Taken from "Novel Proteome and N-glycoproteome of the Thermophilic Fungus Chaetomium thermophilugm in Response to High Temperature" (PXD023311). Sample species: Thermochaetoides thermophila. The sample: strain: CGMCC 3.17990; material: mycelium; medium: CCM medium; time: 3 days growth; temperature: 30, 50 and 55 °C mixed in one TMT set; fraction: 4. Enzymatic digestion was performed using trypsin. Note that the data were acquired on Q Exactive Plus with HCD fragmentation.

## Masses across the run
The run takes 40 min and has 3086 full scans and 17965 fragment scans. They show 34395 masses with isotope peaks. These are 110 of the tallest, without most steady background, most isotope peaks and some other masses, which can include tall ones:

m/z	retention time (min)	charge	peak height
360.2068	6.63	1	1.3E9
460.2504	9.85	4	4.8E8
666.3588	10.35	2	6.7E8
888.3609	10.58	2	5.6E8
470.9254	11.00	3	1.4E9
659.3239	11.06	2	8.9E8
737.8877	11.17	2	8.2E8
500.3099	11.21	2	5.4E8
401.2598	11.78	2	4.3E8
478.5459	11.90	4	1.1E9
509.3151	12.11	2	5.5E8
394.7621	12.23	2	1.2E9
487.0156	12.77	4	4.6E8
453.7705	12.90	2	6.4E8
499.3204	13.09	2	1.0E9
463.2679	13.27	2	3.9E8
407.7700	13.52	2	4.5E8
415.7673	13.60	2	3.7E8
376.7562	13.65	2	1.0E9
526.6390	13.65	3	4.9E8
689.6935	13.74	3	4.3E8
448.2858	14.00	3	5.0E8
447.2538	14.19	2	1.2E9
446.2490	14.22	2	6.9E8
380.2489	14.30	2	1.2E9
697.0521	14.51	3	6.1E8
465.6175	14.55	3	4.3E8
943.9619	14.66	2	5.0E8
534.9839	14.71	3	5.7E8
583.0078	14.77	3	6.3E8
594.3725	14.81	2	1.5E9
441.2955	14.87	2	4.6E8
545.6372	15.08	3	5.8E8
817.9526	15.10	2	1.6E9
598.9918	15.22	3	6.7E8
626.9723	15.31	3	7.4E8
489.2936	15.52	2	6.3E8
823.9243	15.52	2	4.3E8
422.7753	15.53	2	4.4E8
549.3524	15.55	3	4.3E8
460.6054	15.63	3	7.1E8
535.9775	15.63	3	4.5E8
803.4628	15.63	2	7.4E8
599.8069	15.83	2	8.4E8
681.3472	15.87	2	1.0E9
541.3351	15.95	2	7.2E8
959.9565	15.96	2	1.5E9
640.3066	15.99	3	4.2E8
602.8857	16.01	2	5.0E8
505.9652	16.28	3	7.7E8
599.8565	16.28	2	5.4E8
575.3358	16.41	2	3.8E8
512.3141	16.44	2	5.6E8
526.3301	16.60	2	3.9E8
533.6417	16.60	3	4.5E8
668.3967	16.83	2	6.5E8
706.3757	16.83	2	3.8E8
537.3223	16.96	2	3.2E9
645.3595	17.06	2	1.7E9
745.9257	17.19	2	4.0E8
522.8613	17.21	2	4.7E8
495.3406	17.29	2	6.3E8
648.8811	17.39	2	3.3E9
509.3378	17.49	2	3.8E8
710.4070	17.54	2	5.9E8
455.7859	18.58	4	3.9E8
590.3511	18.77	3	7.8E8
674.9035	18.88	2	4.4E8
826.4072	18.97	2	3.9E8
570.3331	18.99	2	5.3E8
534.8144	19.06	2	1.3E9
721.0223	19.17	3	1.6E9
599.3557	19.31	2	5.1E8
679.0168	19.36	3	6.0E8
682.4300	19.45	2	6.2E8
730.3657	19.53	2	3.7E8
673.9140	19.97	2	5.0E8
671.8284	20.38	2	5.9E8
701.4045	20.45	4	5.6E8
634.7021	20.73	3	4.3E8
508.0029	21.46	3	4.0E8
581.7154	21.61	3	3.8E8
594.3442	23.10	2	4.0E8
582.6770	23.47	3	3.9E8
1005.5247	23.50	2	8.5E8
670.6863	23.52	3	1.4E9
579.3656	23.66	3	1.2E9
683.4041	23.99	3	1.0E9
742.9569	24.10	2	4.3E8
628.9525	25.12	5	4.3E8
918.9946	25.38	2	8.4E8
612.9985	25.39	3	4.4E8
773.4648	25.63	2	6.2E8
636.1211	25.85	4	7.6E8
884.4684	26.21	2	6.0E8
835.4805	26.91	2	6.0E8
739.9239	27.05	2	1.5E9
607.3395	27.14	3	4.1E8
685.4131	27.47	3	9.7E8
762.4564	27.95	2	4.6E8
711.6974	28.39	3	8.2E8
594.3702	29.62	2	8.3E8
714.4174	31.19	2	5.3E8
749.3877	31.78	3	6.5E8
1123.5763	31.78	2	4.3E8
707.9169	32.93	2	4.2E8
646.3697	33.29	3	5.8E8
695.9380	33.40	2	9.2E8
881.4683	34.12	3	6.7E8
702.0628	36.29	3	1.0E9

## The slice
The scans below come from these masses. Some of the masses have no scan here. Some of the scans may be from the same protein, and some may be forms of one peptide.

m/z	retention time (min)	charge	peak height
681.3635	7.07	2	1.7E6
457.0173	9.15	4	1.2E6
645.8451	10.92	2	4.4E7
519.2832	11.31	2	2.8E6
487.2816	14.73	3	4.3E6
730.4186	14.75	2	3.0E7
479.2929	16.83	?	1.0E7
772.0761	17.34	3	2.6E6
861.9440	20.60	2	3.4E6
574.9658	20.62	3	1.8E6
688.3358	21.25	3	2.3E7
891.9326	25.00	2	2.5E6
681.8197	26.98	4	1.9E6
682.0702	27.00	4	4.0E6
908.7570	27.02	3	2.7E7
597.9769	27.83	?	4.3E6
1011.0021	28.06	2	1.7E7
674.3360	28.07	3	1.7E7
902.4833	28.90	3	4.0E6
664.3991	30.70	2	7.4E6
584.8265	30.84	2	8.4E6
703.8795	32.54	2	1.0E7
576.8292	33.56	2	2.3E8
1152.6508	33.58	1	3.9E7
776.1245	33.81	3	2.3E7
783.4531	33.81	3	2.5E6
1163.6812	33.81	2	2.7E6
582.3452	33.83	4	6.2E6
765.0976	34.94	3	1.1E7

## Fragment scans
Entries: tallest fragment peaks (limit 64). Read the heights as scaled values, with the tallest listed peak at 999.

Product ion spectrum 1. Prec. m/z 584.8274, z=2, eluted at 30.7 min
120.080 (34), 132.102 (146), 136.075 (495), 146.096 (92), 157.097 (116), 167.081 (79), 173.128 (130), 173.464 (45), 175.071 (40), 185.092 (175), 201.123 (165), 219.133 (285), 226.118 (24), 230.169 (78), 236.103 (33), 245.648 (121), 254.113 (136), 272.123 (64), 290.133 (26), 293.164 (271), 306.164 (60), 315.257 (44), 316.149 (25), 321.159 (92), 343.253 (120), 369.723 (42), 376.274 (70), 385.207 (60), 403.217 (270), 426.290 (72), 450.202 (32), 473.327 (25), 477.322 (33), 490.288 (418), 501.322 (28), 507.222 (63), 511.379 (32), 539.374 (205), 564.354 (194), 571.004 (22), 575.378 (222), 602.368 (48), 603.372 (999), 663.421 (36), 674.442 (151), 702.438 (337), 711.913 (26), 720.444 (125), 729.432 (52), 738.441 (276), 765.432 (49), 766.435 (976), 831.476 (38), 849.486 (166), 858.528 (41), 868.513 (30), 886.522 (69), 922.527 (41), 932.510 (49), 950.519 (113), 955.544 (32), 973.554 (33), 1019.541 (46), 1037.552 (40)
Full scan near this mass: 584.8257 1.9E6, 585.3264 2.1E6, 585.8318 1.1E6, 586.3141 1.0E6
Labelled peaks:
132.102  y1
136.075  imm. Y
157.097  internal PS-CO
167.081  internal PS-H2O
175.071  internal SS
185.092  internal PS
201.123  y2-H2O
219.133  y2
230.169  cleaved tag
254.113  internal PSS-H2O
272.123  internal PSS
306.164  y3
315.257  a1
343.253  b1
385.207  y4-H2O
403.217  y4
426.290  b2-CH4SO
490.288  b2
539.374  b3-CH4SO
575.378  a3
603.372  b3
702.438  b4-CH4SO
738.441  a4
766.435  b4
886.522  b6-CH4SO
922.527  a6
932.510  b6-H2O
950.519  b6
973.554  b7-CH4SO
1019.541  b7-H2O
1037.552  b7
Candidate peptides:
- (tmt)-IM(ox)LYPSSI (prob. 99%)

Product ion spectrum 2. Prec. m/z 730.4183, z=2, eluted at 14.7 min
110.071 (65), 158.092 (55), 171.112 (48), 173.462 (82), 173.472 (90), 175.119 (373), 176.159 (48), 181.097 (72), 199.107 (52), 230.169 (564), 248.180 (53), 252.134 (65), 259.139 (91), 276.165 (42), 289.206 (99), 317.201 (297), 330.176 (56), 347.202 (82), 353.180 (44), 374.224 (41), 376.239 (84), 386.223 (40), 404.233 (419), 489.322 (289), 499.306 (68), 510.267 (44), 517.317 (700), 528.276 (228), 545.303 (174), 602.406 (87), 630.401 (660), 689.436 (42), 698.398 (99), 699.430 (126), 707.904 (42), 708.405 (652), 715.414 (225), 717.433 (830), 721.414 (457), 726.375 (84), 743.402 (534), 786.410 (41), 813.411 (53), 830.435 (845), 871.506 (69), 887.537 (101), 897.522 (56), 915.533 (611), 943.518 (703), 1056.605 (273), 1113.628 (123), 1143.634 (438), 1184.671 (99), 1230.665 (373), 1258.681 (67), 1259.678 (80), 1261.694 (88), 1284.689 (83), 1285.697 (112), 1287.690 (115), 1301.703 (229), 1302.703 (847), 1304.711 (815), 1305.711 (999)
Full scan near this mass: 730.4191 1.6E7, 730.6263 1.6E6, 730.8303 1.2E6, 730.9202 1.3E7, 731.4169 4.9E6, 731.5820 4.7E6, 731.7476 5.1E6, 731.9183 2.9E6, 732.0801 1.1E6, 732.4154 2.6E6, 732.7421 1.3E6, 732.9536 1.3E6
Labelled peaks:
158.092  y1-NH3
171.112  internal PT-CO
175.119  y1
181.097  internal PT-H2O
199.107  internal PT
230.169  cleaved tag
259.139  y2-NH3
276.165  y2
289.206  a1
317.201  b1
330.176  y3-NH3
347.202  y3
376.239  a2
386.223  b2-H2O
404.233  b2
489.322  a3
499.306  b3-H2O
517.317  b3
528.276  y5-NH3
545.303  y5
602.406  a4
630.401  b4
689.436  a5
717.433  b5
721.414  p-H2O^2
726.375  y7-NH3
743.402  y7
813.411  y8-NH3
830.435  y8
887.537  a7
897.522  b7-H2O
915.533  b7
943.518  y9
1056.605  y10
1113.628  b9
1143.634  y11
1184.671  b10
Candidate peptides:
- (tmt)-SSIISPTPTATR (prob. 99%)

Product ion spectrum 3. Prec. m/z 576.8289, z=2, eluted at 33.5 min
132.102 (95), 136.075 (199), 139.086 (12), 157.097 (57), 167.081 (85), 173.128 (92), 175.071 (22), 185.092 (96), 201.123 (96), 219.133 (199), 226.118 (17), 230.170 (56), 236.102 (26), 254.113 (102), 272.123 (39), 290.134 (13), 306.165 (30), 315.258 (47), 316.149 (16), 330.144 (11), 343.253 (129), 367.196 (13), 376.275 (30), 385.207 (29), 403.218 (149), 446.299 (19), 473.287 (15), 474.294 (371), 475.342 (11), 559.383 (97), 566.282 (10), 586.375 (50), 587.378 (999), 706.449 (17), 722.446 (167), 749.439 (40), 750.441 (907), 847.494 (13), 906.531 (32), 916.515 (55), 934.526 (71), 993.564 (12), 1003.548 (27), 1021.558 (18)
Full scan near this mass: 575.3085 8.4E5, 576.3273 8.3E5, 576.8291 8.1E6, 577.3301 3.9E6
Relative to scan 1, the neutral mass is about 16.00 Da lighter. Shared peaks include scan 1's b1, y1, y2, y3 and y4. Shifted by that mass: scan 1's b2 to 474.294, b3 to 587.378, b4 to 750.441, b6 to 934.526, b7 to 1021.558.
Labelled peaks:
132.102  y1
136.075  imm. Y
157.097  internal PS-CO
167.081  internal PS-H2O
175.071  internal SS
185.092  internal PS
201.123  y2-H2O
219.133  y2
230.170  cleaved tag
254.113  internal PSS-H2O
272.123  internal PSS
306.165  y3
315.258  a1
343.253  b1
385.207  y4-H2O
403.218  y4
446.299  a2
474.294  b2
559.383  a3
566.282  y5
587.378  b3
722.446  a4
750.441  b4
847.494  b5
906.531  a6
916.515  b6-H2O
934.526  b6
993.564  a7
1003.548  b7-H2O
1021.558  b7
Candidate peptides:
- (tmt)-IMLYPSSI (prob. 99%)

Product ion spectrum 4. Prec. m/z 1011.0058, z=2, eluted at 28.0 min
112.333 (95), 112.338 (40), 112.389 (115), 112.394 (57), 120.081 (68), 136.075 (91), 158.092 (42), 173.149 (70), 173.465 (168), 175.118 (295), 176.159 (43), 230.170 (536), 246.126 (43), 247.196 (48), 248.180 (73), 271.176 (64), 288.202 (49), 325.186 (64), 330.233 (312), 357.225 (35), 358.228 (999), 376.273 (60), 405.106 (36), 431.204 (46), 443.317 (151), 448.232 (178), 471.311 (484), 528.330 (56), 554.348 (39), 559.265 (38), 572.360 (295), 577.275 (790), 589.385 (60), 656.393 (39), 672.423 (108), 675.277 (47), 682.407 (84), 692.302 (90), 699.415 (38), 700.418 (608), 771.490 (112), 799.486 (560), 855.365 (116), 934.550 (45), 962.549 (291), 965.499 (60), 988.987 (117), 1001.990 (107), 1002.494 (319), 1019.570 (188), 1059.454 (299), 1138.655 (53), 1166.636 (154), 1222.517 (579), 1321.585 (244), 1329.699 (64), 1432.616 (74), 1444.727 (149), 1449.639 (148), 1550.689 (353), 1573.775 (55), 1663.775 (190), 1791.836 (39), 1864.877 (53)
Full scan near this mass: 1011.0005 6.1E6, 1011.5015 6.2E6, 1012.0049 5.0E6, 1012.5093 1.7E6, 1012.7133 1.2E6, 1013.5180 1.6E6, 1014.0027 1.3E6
Labelled peaks:
120.081  imm. F
136.075  imm. Y
158.092  y1-NH3
175.118  y1
230.170  cleaved tag
271.176  y2-NH3
288.202  y2
330.233  a1
358.228  b1
405.106  internal DEC(cam)
431.204  y3-NH3
443.317  a2
448.232  y3
471.311  b2
554.348  b3-H2O
559.265  y4-H2O
572.360  b3
577.275  y4
672.423  a4
675.277  y5-NH3
682.407  b4-H2O
692.302  y5
700.418  b4
771.490  a5
799.486  b5
855.365  y6
934.550  a6
962.549  b6
1001.990  p-H2O^2
1002.494  p-NH3^2
1019.570  b7
1059.454  y8
1166.636  b8
1222.517  y9
1321.585  y10
1329.699  b9
1432.616  y11-NH3
1444.727  b10
1449.639  y11
1550.689  y12
1573.775  b11
1663.775  y13
Candidate peptides:
- (tmt)-QITQVYGFYDEC(cam)LR (prob. 99%)

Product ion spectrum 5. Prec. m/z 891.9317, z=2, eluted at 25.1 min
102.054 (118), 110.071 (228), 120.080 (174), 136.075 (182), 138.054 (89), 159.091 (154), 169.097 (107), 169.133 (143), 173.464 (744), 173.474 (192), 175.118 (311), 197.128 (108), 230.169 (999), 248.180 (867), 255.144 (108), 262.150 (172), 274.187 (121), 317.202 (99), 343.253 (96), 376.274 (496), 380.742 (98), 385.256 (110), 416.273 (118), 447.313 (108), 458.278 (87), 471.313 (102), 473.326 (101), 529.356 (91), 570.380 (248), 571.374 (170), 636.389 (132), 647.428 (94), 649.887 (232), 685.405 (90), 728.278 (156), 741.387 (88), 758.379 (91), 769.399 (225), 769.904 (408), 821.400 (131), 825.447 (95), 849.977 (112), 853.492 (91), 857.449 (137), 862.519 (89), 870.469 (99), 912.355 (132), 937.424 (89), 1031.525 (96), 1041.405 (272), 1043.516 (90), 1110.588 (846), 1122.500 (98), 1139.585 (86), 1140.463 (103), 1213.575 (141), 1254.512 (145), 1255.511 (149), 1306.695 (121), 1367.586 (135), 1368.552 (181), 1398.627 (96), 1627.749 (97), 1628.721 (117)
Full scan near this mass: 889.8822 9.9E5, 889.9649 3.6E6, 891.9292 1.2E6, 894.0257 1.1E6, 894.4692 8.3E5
Labelled peaks:
102.054  imm. E
120.080  imm. F
175.118  y1
230.169  cleaved tag
255.144  y2-NH3
317.202  b1
385.256  y3
416.273  b2
529.356  b3
821.400  y6
Candidate peptides:
- (tmt)-SVISDDDC(cam)FELPR at M+1 (prob. 70%)
- anything else (prob. 30%)

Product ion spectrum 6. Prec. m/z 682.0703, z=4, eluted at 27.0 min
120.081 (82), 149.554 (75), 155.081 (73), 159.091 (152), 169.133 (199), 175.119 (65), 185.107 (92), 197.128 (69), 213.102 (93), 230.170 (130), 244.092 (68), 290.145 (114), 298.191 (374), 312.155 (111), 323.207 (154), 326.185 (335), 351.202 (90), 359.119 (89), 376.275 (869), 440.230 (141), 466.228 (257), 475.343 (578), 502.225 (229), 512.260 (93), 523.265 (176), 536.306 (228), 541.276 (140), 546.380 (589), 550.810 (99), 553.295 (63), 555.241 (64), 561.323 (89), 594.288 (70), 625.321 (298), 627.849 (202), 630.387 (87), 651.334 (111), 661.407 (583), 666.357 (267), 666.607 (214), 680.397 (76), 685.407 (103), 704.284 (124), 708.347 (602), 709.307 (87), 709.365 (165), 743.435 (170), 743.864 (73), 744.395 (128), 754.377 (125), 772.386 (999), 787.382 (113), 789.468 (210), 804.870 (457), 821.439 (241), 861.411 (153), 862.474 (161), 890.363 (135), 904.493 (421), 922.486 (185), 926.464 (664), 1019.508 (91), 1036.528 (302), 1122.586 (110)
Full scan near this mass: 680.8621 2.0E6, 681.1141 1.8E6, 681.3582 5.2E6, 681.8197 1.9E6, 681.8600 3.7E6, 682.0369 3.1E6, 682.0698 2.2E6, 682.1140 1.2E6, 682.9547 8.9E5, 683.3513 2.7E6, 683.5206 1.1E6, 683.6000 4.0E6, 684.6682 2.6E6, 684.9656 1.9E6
Labelled peaks:
159.091  imm. W
175.119  y1
230.170  cleaved tag
290.145  y2
502.225  y4
553.295  b8^2
685.407  b4
704.284  y6
804.870  b12^2
861.411  b13^2
890.363  y7
Candidate peptides:
- (tmt)-VQEVPHEGPMC(cam)DLLWSDPDDR at M+1 (prob. 85%)
- anything else (prob. 15%)

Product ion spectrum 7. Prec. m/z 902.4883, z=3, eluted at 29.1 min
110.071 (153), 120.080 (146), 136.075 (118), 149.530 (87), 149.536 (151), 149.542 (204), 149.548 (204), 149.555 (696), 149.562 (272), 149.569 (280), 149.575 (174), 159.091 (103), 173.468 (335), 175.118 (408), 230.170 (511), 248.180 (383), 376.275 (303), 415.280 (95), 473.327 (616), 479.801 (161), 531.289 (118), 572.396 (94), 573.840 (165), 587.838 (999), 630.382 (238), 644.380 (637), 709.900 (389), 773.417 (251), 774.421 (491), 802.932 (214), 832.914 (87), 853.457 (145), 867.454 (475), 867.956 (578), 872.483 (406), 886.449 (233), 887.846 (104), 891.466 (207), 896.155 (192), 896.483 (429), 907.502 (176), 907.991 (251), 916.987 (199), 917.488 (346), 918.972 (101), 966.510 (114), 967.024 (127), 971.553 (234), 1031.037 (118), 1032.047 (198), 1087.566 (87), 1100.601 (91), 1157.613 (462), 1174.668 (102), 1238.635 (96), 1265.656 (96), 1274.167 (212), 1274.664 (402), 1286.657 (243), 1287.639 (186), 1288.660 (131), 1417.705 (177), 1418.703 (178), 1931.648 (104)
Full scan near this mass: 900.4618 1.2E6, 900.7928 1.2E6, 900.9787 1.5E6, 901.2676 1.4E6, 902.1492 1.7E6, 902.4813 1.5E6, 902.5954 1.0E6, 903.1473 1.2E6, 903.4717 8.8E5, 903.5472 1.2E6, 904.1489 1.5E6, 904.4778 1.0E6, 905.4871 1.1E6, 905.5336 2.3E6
Labelled peaks:
175.118  y1
230.170  cleaved tag
415.280  b3^2
479.801  b4^2
531.289  y4
587.838  b6^2
709.900  b8^2
773.417  y6
774.421  b9^2
802.932  b10^2
867.454  b11^2
867.956  b11^2 M+1
872.483  y7
896.155  p-H2O^3
896.483  p-NH3^3
907.991  b12-H2O^2
916.987  b12^2
917.488  b12^2 M+1
971.553  y8
1031.037  b14^2
1100.601  y9
1157.613  y10
1174.668  b6
1286.657  y11
1417.705  y12
1418.703  y12 M+1
Candidate peptides:
- (tmt)-IK(tmt)EESEIMEGEVVEIQIDR at M+1 (prob. 99%)

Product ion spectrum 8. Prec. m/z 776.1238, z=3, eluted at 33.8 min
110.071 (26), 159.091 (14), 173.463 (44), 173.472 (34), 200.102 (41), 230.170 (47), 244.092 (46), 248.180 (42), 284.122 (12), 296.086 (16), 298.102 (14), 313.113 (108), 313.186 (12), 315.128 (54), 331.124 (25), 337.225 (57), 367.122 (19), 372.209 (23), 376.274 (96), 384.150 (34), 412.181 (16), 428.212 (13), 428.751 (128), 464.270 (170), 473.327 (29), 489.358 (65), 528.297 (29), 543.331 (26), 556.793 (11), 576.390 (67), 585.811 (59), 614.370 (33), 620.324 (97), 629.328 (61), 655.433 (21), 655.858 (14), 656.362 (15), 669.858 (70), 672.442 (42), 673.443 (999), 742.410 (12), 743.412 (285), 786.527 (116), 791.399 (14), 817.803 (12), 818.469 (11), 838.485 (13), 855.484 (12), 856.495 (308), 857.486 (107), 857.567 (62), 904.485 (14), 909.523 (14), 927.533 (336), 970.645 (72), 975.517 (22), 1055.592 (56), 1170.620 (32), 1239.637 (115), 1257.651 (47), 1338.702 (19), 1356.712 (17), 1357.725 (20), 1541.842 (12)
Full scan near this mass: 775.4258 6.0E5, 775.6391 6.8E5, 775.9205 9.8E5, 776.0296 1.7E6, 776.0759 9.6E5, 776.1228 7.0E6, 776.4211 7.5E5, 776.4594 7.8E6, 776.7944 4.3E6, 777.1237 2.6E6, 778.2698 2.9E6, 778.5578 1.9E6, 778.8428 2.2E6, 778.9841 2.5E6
Labelled peaks:
200.102  internal AQ
230.170  cleaved tag
244.092  internal QD
313.113  internal QDS-H2O
313.186  internal LAQ
315.128  internal AQD
331.124  internal QDS
337.225  y4^2
376.274  y1
428.212  internal LAQD
489.358  y2
543.331  b3
576.390  y3
614.370  b4
655.433  y4-H2O
673.443  y4
743.412  b5
786.527  y5
838.485  b6-H2O
856.495  b6
857.567  y6
909.523  b7-H2O
927.533  b7
970.645  y7
1055.592  b8
1170.620  b9
1239.637  b10-H2O
1257.651  b10
1338.702  b11-H2O
1356.712  b11
1357.725  b11 M+1
Candidate peptides:
- (tmt)-ALEAELAQDSVLAIPSLK(tmt) (prob. 99%)

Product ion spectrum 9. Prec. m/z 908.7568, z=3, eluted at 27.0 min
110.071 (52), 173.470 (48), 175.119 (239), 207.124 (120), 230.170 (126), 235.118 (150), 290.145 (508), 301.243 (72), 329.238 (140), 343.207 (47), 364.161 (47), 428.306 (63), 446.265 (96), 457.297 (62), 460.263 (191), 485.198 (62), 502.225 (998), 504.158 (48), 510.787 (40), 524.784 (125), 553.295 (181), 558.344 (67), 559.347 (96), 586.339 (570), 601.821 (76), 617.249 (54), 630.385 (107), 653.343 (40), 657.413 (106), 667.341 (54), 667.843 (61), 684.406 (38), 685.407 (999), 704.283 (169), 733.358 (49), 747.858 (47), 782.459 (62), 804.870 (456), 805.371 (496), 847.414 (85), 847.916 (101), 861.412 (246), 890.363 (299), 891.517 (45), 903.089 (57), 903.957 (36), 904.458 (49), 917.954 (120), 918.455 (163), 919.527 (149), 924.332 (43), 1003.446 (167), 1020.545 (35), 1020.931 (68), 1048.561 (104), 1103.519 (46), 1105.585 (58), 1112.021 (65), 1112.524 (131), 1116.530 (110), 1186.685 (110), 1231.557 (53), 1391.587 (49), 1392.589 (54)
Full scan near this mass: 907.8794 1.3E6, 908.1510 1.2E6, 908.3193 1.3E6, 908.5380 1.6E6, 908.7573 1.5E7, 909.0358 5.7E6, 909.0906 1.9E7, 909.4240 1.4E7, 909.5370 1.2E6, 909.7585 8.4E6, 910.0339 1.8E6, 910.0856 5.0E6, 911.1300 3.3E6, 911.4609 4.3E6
Labelled peaks:
110.071  imm. H
175.119  y1
207.124  internal PH-CO
230.170  cleaved tag
235.118  internal PH
290.145  y2
301.243  a1
329.238  b1
364.161  internal PHE
457.297  b2
460.263  b6^2
485.198  y4-NH3
502.225  y4
504.158  internal PMC(cam)D
524.784  b7^2
553.295  b8^2
558.344  a3
586.339  b3
601.821  b9^2
617.249  y5
657.413  a4
667.341  b10^2
667.843  b10^2 M+1
685.407  b4
704.283  y6
782.459  b5
804.870  b12^2
805.371  b12^2 M+1
861.412  b13^2
890.363  y7
903.089  p-NH3^3
917.954  b14^2
918.455  b14^2 M+1
1003.446  y8
1048.561  b7
1103.519  b17-NH3^2
1105.585  b8
1112.021  b17^2
1112.524  b17^2 M+1
1116.530  y9
1231.557  y10
1391.587  y11
1392.589  y11 M+1
Candidate peptides:
- (tmt)-VQEVPHEGPMC(cam)DLLWSDPDDR (prob. 99%)

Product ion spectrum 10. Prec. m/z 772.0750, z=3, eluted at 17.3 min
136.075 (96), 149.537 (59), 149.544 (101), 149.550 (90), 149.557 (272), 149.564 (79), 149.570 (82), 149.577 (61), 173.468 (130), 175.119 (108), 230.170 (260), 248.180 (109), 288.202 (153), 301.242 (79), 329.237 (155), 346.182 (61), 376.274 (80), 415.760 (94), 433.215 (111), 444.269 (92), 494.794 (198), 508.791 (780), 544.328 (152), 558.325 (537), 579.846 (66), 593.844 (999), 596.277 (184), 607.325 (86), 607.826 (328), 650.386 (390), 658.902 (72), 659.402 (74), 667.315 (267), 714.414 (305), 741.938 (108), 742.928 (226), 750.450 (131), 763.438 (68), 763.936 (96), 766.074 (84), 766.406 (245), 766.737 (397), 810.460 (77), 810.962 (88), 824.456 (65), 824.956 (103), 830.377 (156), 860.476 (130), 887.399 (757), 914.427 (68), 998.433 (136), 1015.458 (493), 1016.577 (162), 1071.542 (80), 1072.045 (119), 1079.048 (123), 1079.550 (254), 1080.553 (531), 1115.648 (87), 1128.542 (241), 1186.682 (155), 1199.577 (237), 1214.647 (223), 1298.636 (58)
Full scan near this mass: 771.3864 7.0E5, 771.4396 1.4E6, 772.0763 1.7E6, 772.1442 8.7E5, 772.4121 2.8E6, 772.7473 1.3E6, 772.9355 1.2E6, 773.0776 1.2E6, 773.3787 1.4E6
Labelled peaks:
136.075  imm. Y
175.119  y1
230.170  cleaved tag
346.182  y4
415.760  b3^2
433.215  y5
444.269  b4^2
508.791  b5^2
558.325  b6^2
593.844  b7^2
596.277  y6
650.386  b8^2
667.315  y7
714.414  b9^2
742.928  b10^2
766.074  p-H2O^3
766.406  p-NH3^3
766.737  p-NH3^3 M+1
824.456  b11^2
824.956  b11^2 M+1
830.377  y8
887.399  y9
998.433  y10-NH3
1015.458  y10
1016.577  b5
1115.648  b6
1128.542  y11
1186.682  b7
1199.577  y12
1298.636  y13
Candidate peptides:
- (tmt)-K(tmt)NEGEVALQGYAYSGGGR (prob. 99%)

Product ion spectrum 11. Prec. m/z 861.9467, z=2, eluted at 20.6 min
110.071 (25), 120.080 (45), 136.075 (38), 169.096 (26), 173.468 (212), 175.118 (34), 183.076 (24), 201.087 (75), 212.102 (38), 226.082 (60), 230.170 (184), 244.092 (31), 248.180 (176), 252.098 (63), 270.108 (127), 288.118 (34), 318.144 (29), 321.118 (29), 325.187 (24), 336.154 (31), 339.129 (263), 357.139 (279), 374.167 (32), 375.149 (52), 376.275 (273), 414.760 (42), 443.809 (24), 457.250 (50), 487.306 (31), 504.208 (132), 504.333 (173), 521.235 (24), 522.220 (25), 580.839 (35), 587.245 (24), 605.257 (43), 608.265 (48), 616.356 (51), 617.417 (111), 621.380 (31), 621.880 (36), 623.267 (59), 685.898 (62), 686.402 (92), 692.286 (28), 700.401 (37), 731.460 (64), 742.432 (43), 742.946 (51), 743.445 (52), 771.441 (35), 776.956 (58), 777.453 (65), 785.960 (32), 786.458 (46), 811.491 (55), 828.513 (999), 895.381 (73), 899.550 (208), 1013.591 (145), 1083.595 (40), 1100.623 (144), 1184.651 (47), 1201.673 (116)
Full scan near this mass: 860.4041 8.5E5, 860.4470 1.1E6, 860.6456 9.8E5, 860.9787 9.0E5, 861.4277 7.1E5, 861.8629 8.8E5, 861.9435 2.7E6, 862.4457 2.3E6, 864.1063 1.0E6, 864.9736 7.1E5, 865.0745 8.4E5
Labelled peaks:
120.080  imm. F
169.096  internal AP
183.076  b2-H2O
201.087  b2
212.102  internal PN
230.170  cleaved tag
270.108  b3-H2O
288.118  b3
318.144  internal SFT-H2O
325.187  internal PNL
336.154  internal SFT
357.139  b4-H2O
374.167  internal TSNA
375.149  b4
376.275  y1
487.306  y2-NH3
504.208  b5-H2O
504.333  y2
522.220  b5
605.257  b6-H2O
617.417  y3
623.267  b6
692.286  b7-H2O
731.460  y4
811.491  y5-NH3
828.513  y5
895.381  b9
899.550  y6
1013.591  y7
1083.595  y8-NH3
1100.623  y8
1184.651  y9-NH3
1201.673  y9
Candidate peptides:
- (ac)-ASSSFTSNAPNLQK(tmt) (prob. 99%)

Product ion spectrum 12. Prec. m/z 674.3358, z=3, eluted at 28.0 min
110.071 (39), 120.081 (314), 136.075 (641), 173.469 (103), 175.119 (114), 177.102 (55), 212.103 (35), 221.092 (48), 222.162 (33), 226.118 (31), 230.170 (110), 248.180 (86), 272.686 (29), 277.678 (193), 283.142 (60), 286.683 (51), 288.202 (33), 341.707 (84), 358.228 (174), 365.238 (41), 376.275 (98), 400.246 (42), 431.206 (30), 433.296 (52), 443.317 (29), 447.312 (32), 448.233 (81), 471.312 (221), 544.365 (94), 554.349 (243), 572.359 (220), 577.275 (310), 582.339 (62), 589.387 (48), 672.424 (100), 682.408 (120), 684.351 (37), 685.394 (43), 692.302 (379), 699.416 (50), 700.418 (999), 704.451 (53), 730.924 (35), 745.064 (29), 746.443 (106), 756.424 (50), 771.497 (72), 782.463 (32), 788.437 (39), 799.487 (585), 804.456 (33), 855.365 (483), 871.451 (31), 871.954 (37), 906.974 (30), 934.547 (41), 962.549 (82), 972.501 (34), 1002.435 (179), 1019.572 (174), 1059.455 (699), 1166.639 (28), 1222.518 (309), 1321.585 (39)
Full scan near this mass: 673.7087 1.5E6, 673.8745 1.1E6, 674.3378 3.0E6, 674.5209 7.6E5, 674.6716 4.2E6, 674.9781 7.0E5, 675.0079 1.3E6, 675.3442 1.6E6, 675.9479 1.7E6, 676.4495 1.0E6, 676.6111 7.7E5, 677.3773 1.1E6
Same neutral mass as scan 4, in a different charge state and at about the same time. Shared peaks include scan 4's y2, y3, y4, y5, y6, y8, y9 and y10.
Labelled peaks:
120.081  imm. F
136.075  imm. Y
175.119  y1
221.092  internal YG
230.170  cleaved tag
288.202  y2
358.228  b1
431.206  y3-NH3
443.317  a2
448.233  y3
471.312  b2
544.365  a3
554.349  b3-H2O
572.359  b3
577.275  y4
672.424  a4
682.408  b4-H2O
692.302  y5
700.418  b4
782.463  b5-NH3
799.487  b5
855.365  y6
962.549  b6
1002.435  y7
1019.572  b7
1059.455  y8
1166.639  b8
1222.518  y9
1321.585  y10
Candidate peptides:
- (tmt)-QITQVYGFYDEC(cam)LR (prob. 99%)

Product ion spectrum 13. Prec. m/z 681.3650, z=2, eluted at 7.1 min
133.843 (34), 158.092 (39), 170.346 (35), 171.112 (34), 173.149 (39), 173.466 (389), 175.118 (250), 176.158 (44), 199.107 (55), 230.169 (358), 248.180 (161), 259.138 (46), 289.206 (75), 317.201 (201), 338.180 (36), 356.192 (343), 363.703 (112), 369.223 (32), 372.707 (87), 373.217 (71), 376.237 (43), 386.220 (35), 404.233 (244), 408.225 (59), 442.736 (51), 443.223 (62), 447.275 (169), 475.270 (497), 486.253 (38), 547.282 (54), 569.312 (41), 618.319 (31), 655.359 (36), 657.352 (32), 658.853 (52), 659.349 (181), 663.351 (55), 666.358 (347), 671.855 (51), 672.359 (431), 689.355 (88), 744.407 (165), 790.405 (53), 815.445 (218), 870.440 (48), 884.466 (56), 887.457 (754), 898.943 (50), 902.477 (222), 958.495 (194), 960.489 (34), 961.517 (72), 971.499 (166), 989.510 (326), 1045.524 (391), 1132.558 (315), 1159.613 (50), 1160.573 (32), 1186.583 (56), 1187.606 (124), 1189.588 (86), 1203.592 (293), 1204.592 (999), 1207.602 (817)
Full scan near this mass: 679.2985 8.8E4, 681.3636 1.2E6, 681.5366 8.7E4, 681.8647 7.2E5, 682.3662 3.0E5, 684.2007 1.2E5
Labelled peaks:
158.092  y1-NH3
171.112  internal PT-CO
175.118  y1
199.107  internal PT
230.169  cleaved tag
259.138  y2-NH3
289.206  a1
317.201  b1
356.192  y3-NH3
373.217  y3
376.237  a2
386.220  b2-H2O
404.233  b2
443.223  y4-NH3
447.275  a3
475.270  b3
547.282  y5
618.319  y6
655.359  b5-H2O
672.359  p-H2O^2
689.355  y7
744.407  b6
790.405  y8
815.445  b7
884.466  b8-H2O
887.457  y9
902.477  b8
958.495  y10
961.517  a9
971.499  b9-H2O
989.510  b9
1045.524  y11
1159.613  a11
1187.606  b11
Candidate peptides:
- (tmt)-SSAPTAASSPTR (prob. 99%)

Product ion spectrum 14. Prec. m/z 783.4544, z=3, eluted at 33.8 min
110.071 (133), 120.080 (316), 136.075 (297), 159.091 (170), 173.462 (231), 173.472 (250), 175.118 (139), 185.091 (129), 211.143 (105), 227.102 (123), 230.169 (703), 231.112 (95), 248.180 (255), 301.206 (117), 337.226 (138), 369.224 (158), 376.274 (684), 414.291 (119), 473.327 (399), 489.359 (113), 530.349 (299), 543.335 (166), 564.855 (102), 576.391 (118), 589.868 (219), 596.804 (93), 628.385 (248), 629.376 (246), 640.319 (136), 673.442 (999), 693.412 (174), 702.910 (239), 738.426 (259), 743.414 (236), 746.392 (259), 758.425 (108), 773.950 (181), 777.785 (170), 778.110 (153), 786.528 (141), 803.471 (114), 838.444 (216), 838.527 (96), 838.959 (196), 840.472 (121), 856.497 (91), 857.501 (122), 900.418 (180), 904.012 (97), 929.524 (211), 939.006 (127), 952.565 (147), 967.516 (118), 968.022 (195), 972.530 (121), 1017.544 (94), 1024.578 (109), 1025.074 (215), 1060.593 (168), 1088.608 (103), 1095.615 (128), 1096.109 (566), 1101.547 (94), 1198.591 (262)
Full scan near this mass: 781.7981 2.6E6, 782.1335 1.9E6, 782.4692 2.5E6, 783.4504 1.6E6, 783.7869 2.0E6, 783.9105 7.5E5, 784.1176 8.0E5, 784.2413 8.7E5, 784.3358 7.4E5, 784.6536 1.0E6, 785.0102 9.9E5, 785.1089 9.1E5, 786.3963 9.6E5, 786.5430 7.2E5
Compared with scan 8, this peptide measures about 21.99 Da heavier. The peaks in common include scan 8's b5, b6, y1, y2, y3, y4, y4^2 and y5.
Labelled peaks:
230.169  cleaved tag
301.206  b1
337.226  y4^2
376.274  y1
414.291  b2
489.359  y2
543.335  b3
576.391  y3
673.442  y4
743.414  b5
777.785  p-NH3^3
786.528  y5
803.471  y13^2
856.497  b6
1024.578  y17^2
1025.074  y17^2 M+1
Candidate peptides:
- (tmt)-ALEAELAQDSVLAIPSLK(tmt) with a sodium ion in place of a proton (+21.982 Da) (unlocalised) (prob. 90%)

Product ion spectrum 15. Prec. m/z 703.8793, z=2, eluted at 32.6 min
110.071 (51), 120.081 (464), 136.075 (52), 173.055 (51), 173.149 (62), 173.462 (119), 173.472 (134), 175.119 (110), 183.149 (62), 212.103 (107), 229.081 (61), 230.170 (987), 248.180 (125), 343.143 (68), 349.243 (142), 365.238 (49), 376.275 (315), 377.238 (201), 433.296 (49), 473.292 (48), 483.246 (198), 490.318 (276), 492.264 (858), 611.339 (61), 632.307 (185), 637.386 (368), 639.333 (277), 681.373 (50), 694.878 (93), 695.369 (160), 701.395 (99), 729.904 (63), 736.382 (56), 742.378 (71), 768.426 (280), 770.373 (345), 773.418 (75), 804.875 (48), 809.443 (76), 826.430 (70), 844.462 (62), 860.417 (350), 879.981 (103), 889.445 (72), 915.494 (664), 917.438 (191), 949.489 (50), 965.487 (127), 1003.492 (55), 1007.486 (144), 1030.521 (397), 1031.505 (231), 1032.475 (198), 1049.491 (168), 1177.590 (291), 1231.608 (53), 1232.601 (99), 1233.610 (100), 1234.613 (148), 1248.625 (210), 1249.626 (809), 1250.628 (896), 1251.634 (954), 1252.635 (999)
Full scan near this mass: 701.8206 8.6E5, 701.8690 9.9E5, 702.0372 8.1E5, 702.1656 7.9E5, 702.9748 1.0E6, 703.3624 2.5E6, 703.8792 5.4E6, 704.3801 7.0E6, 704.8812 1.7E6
Labelled peaks:
120.081  imm. F
230.170  cleaved tag
349.243  a1
376.275  y1
377.238  b1
473.292  y2-NH3
490.318  y2
492.264  b2
611.339  a3
637.386  y3
639.333  b3
694.878  p-H2O^2
695.369  p-NH3^2
742.378  a4
768.426  y4
770.373  b4
889.445  a5
915.494  y5
917.438  b5
1030.521  y6
Candidate peptides:
- (tmt)-FDFMFNK(tmt) (prob. 99%)

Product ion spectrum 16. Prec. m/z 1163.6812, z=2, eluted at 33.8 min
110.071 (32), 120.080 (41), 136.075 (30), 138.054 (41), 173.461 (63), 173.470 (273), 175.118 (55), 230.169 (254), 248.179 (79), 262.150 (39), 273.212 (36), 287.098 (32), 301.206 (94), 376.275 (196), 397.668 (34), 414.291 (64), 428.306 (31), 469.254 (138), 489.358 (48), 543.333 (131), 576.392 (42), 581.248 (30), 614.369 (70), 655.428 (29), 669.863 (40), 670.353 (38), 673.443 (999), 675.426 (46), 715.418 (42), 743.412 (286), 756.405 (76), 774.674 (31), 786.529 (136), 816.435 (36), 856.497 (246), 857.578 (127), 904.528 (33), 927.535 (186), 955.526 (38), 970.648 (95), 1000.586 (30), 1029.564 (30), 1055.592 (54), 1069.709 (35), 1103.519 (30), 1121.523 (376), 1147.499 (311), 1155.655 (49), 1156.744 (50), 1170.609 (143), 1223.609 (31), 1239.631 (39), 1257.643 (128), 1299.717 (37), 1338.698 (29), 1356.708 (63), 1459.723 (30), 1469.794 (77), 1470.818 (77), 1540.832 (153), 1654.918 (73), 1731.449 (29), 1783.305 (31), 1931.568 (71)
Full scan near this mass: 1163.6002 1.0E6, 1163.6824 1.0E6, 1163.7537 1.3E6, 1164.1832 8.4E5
The same neutral mass as scan 8, in a different charge state and at about the same time. Recurring here: scan 8's b10, b11, y1, y2, y3, y4, y5 and y7.
Labelled peaks:
230.169  cleaved tag
273.212  a1
301.206  b1
376.275  y1
414.291  b2
489.358  y2
543.333  b3
576.392  y3
614.369  b4
655.428  y4-H2O
673.443  y4
715.418  a5
743.412  b5
786.529  y5
856.497  b6
927.535  b7
970.648  y7
1055.592  b8
1069.709  y8
1156.744  y9
1170.609  b9
1239.631  b10-H2O
1257.643  b10
1338.698  b11-H2O
1356.708  b11
1469.794  b12
1540.832  b13
Candidate peptides:
- (tmt)-ALEAELAQDSVLAIPSLK(tmt) (prob. 99%)

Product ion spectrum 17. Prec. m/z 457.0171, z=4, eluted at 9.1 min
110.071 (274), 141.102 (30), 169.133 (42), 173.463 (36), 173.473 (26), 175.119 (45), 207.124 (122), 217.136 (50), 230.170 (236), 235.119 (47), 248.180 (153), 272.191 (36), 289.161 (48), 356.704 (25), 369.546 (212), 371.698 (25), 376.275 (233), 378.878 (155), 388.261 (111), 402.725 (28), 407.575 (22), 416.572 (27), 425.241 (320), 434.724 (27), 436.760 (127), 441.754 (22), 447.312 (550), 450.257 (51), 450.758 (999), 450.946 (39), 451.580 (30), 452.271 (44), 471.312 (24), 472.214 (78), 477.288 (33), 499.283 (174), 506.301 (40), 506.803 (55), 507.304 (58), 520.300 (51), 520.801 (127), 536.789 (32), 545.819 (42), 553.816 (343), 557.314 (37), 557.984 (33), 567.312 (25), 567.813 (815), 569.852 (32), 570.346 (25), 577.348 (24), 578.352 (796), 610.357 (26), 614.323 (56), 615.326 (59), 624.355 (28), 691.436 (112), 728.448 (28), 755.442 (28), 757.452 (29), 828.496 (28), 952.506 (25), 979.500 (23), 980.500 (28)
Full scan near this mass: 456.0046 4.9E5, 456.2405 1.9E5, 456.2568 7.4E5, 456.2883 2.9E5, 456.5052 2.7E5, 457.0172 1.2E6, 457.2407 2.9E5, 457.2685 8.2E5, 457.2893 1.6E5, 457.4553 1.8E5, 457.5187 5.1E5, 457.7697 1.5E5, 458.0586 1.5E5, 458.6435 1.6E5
Labelled peaks: no assignments
Candidate peptides: none found

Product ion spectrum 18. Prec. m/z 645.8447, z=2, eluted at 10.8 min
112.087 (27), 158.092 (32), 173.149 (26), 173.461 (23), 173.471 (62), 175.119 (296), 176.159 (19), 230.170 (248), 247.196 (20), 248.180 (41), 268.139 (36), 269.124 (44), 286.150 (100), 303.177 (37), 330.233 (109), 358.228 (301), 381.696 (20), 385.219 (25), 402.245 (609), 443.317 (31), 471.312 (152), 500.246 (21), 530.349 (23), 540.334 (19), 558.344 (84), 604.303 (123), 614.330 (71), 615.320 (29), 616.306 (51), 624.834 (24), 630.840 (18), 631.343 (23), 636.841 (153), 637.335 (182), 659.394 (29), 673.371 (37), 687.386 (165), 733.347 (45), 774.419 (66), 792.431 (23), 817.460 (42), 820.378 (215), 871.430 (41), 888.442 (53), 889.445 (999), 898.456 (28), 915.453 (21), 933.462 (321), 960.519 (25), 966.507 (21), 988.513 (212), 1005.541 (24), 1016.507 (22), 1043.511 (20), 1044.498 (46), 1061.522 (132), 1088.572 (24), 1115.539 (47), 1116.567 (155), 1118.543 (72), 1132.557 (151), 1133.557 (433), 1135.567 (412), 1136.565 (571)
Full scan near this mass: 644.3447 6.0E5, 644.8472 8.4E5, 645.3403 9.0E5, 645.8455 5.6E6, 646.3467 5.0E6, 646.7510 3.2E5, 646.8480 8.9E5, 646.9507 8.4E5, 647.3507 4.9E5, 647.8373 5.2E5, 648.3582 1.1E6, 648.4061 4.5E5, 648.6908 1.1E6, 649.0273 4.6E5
Labelled peaks:
112.087  imm. R-NH3
158.092  y1-NH3
175.119  y1
230.170  cleaved tag
286.150  y2-NH3
303.177  y2
330.233  a1
358.228  b1
385.219  y3-NH3
402.245  y3
443.317  a2
471.312  b2
500.246  y4-NH3
530.349  a3
540.334  b3-H2O
558.344  b3
604.303  y5
636.841  p-H2O^2
637.335  p-NH3^2
659.394  a4
687.386  b4
733.347  y6
774.419  b5
820.378  y7
871.430  b6-H2O
889.445  b6
915.453  y8-H2O
933.462  y8
960.519  a7
988.513  b7
1088.572  a8
1116.567  b8
Candidate peptides:
- (tmt)-QLSESDVQR (prob. 99%)

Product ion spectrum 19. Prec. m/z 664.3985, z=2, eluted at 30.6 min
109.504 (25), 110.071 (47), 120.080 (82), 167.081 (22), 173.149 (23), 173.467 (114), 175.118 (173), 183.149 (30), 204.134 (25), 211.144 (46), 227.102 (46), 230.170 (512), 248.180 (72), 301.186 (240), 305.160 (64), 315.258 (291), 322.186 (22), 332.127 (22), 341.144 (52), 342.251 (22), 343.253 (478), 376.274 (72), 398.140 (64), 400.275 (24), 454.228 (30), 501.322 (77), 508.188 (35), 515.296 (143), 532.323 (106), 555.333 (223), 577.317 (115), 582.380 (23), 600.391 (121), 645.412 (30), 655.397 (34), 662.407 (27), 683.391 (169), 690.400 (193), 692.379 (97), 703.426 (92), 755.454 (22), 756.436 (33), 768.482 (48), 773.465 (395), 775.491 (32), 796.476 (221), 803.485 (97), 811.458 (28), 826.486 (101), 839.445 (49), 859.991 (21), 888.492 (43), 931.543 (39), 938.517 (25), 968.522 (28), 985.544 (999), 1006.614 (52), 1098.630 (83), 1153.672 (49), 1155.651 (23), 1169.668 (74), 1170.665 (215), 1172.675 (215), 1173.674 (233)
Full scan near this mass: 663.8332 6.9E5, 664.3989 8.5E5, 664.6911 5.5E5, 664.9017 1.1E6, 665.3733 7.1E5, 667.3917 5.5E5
Labelled peaks:
120.080  imm. F
175.118  y1
183.149  internal IP-CO
211.144  internal IP
230.170  cleaved tag
305.160  y2-NH3
315.258  a1
322.186  y2
341.144  internal PDQ
343.253  b1
454.228  internal PDQI
515.296  y4-NH3
532.323  y4
555.333  b3
645.412  y5
655.397  p-H2O^2
683.391  b4
756.436  y6-NH3
768.482  a5
773.465  y6
796.476  b5
888.492  y7
968.522  y8-NH3
985.544  y8
1006.614  b7
1153.672  b8
Candidate peptides:
- (tmt)-LPDQIPLFR (prob. 99%)

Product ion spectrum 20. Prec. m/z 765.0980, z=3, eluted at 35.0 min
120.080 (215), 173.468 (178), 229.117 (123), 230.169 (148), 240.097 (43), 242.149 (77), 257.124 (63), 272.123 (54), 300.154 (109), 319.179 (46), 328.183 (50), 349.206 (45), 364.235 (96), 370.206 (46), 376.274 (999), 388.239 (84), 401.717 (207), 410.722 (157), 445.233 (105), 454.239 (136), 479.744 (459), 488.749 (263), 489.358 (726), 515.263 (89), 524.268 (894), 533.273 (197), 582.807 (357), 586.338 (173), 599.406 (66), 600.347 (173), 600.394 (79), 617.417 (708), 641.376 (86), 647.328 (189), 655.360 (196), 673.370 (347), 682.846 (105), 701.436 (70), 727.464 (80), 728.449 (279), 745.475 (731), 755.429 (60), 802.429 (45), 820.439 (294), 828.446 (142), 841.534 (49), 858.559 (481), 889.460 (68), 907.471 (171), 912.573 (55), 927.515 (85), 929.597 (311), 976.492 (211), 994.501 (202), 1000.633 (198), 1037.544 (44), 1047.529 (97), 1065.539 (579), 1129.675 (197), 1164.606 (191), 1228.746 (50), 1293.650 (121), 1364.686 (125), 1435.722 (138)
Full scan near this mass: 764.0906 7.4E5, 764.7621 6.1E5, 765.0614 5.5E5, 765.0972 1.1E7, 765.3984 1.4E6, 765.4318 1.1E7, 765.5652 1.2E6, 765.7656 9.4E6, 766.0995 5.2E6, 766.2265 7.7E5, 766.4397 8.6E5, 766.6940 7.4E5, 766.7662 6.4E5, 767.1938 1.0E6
Labelled peaks:
120.080  imm. F
229.117  internal VE
230.169  cleaved tag
242.149  internal LQ
257.124  internal QQ
272.123  internal EAA
300.154  internal AVE
370.206  internal LQQ
376.274  y1
388.239  b2
489.358  y2
586.338  b4
599.406  y3-H2O
600.394  y3-NH3
617.417  y3
655.360  b5-H2O
673.370  b5
727.464  y4-H2O
728.449  y4-NH3
745.475  y4
802.429  b6-H2O
820.439  b6
841.534  y5-NH3
858.559  y5
889.460  b7-H2O
907.471  b7
912.573  y6-NH3
929.597  y6
976.492  b8-H2O
994.501  b8
1000.633  y7
1037.544  a9
1047.529  b9-H2O
1065.539  b9
1129.675  y8
1164.606  b10
1228.746  y9
1293.650  b11
1364.686  b12
1435.722  b13
Candidate peptides:
- (tmt)-ASPTSFSSAVEAALQQIK(tmt) (prob. 99%)

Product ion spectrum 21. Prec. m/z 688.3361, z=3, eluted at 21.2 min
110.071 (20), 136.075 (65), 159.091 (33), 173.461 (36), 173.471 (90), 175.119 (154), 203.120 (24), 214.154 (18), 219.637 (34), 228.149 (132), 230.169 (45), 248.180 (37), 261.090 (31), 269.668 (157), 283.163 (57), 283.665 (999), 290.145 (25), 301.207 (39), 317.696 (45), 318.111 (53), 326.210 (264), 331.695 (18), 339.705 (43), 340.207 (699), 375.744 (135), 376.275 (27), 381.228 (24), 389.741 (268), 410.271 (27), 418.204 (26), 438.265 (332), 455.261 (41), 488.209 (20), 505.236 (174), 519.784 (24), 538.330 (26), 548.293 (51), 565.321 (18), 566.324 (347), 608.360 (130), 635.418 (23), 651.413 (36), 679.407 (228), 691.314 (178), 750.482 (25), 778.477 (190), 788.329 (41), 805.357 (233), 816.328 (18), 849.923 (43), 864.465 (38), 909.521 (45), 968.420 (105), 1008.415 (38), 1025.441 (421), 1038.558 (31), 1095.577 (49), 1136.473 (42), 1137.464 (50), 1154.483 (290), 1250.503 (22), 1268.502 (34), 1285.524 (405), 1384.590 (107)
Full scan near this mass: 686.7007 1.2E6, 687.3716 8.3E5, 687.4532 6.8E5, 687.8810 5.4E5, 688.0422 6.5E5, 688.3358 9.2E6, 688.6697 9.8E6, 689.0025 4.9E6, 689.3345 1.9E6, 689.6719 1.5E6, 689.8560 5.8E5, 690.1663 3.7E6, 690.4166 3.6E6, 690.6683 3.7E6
Labelled peaks:
110.071  imm. H
136.075  imm. Y
159.091  imm. W
175.119  y1
219.637  b2^2
230.169  cleaved tag
261.090  internal ME
283.665  b3^2
290.145  y2
301.207  b1
318.111  internal MEG
331.695  b4-NH3^2
340.207  b4^2
381.228  b5-NH3^2
389.741  b5^2
410.271  a2
418.204  y3
438.265  b2
455.261  b6^2
488.209  y4-NH3
505.236  y4
519.784  b7^2
538.330  a3
548.293  b8^2
566.324  b3
651.413  a4
679.407  b4
691.314  y5
750.482  a5
778.477  b5
788.329  y6-NH3
805.357  y6
909.521  b6
968.420  y7
1008.415  y8-NH3
1025.441  y8
1038.558  b7
1095.577  b8
1136.473  y9-H2O
1137.464  y9-NH3
1154.483  y9
1268.502  y10-NH3
1285.524  y10
1384.590  y11
Candidate peptides:
- (tmt)-AHQLVMEGYNWSQDR (prob. 99%)

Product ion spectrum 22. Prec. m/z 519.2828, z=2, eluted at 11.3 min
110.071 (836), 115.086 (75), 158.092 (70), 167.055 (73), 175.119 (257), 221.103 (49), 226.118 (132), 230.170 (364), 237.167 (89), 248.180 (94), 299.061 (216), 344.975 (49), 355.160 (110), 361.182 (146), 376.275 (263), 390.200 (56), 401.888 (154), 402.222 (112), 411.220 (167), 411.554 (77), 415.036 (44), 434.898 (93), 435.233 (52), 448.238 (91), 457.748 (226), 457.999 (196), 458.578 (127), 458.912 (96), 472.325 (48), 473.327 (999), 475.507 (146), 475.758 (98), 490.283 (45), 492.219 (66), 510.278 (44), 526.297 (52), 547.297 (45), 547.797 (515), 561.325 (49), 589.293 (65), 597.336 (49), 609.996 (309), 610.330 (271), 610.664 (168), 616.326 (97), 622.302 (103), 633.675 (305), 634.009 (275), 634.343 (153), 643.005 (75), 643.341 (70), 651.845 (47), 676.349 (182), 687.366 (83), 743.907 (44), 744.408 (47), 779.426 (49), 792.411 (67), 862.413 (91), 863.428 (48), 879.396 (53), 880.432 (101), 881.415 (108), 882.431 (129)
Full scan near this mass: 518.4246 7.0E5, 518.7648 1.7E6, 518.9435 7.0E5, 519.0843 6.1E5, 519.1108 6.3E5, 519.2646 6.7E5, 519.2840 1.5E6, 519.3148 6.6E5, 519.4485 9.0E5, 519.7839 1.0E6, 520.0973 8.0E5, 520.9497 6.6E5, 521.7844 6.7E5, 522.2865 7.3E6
Labelled peaks:
158.092  y1-NH3
175.119  y1
230.170  cleaved tag
361.182  y7^2
510.278  p-H2O^2
561.325  b3
792.411  b6
Candidate peptides:
- (tmt)-SIMSSGAR (prob. 65%)
- anything else (prob. 35%)

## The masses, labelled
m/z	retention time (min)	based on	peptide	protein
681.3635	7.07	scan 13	(tmt)-SSAPTAASSPTR	Coronin (G0SFI7)
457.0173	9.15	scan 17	no label	-
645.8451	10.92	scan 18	(tmt)-QLSESDVQR	Serine/threonine-protein phosphatase (G0S6E6)
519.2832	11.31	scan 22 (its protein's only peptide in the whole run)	(tmt)-SIMSSGAR (uncertain)	Uncharacterized protein (G0S3X3), if the peptide is right (rests on one peptide)
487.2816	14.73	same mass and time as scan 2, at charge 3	(tmt)-SSIISPTPTATR	Coronin (G0SFI7)
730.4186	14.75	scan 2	(tmt)-SSIISPTPTATR	Coronin (G0SFI7)
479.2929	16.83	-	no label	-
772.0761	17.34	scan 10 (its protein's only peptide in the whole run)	(tmt)-K(tmt)NEGEVALQGYAYSGGGR	Nitrate reductase [NADPH] (G0S2S8) (rests on one peptide)
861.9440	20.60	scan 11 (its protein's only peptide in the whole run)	(ac)-ASSSFTSNAPNLQK(tmt)	Glutamine synthetase (G0RZQ2) (rests on one peptide)
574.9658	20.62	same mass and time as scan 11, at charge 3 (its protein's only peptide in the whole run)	(ac)-ASSSFTSNAPNLQK(tmt)	Glutamine synthetase (G0RZQ2) (rests on one peptide)
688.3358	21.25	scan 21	(tmt)-AHQLVMEGYNWSQDR	Serine/threonine-protein phosphatase (G0S6E6)
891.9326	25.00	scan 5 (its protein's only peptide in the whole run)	(tmt)-SVISDDDC(cam)FELPR at M+1 (uncertain)	Uncharacterized protein (G0S3X3), if the peptide is right (rests on one peptide)
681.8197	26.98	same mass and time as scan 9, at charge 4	(tmt)-VQEVPHEGPMC(cam)DLLWSDPDDR	Serine/threonine-protein phosphatase (G0S6E6)
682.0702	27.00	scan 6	(tmt)-VQEVPHEGPMC(cam)DLLWSDPDDR at M+1	Serine/threonine-protein phosphatase (G0S6E6)
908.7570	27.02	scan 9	(tmt)-VQEVPHEGPMC(cam)DLLWSDPDDR	Serine/threonine-protein phosphatase (G0S6E6)
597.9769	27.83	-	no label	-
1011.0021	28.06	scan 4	(tmt)-QITQVYGFYDEC(cam)LR	Serine/threonine-protein phosphatase (G0S6E6)
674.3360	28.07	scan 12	(tmt)-QITQVYGFYDEC(cam)LR	Serine/threonine-protein phosphatase (G0S6E6)
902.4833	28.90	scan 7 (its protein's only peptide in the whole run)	(tmt)-IK(tmt)EESEIMEGEVVEIQIDR at M+1	RuvB-like helicase (G0RYC2) (rests on one peptide)
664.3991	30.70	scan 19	(tmt)-LPDQIPLFR	Coronin (G0SFI7)
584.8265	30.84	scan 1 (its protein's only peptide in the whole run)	(tmt)-IM(ox)LYPSSI	60S ribosomal protein l33-like protein (G0SCL3) (rests on one peptide)
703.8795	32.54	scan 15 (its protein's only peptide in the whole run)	(tmt)-FDFMFNK(tmt)	Dehydrogenase-like protein (G0S745) (rests on one peptide)
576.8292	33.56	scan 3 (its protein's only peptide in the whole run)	(tmt)-IMLYPSSI	60S ribosomal protein l33-like protein (G0SCL3) (rests on one peptide)
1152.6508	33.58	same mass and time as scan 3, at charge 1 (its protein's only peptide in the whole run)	(tmt)-IMLYPSSI	60S ribosomal protein l33-like protein (G0SCL3) (rests on one peptide)
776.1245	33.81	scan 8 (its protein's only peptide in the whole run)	(tmt)-ALEAELAQDSVLAIPSLK(tmt)	Anthranilate synthase component I-like protein (G0S9D5) (rests on one peptide)
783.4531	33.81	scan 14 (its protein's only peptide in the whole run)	(tmt)-ALEAELAQDSVLAIPSLK(tmt) + a sodium ion in place of a proton (+21.982 Da) (site open)	Anthranilate synthase component I-like protein (G0S9D5) (rests on one peptide)
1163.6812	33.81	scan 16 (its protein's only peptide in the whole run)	(tmt)-ALEAELAQDSVLAIPSLK(tmt)	Anthranilate synthase component I-like protein (G0S9D5) (rests on one peptide)
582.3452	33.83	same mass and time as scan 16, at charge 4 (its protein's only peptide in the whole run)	(tmt)-ALEAELAQDSVLAIPSLK(tmt)	Anthranilate synthase component I-like protein (G0S9D5) (rests on one peptide)
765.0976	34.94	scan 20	(tmt)-ASPTSFSSAVEAALQQIK(tmt)	Coronin (G0SFI7)

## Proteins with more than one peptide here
- Scans 2, 13, 19 and 20: 4 peptides of Coronin (CTHT_0070970, G0SFI7, Chaetomium thermophilum). These scans cover residues 70-78, 508-519, 538-549 and 571-588 of its 653 residues.
- Scans 4, 6, 9, 12, 18 and 21: 4 peptides of Serine/threonine-protein phosphatase (CTHT_0034640, G0S6E6, Chaetomium thermophilum). These scans cover residues 42-50, 142-155, 206-226 and 260-274 of its 329 residues.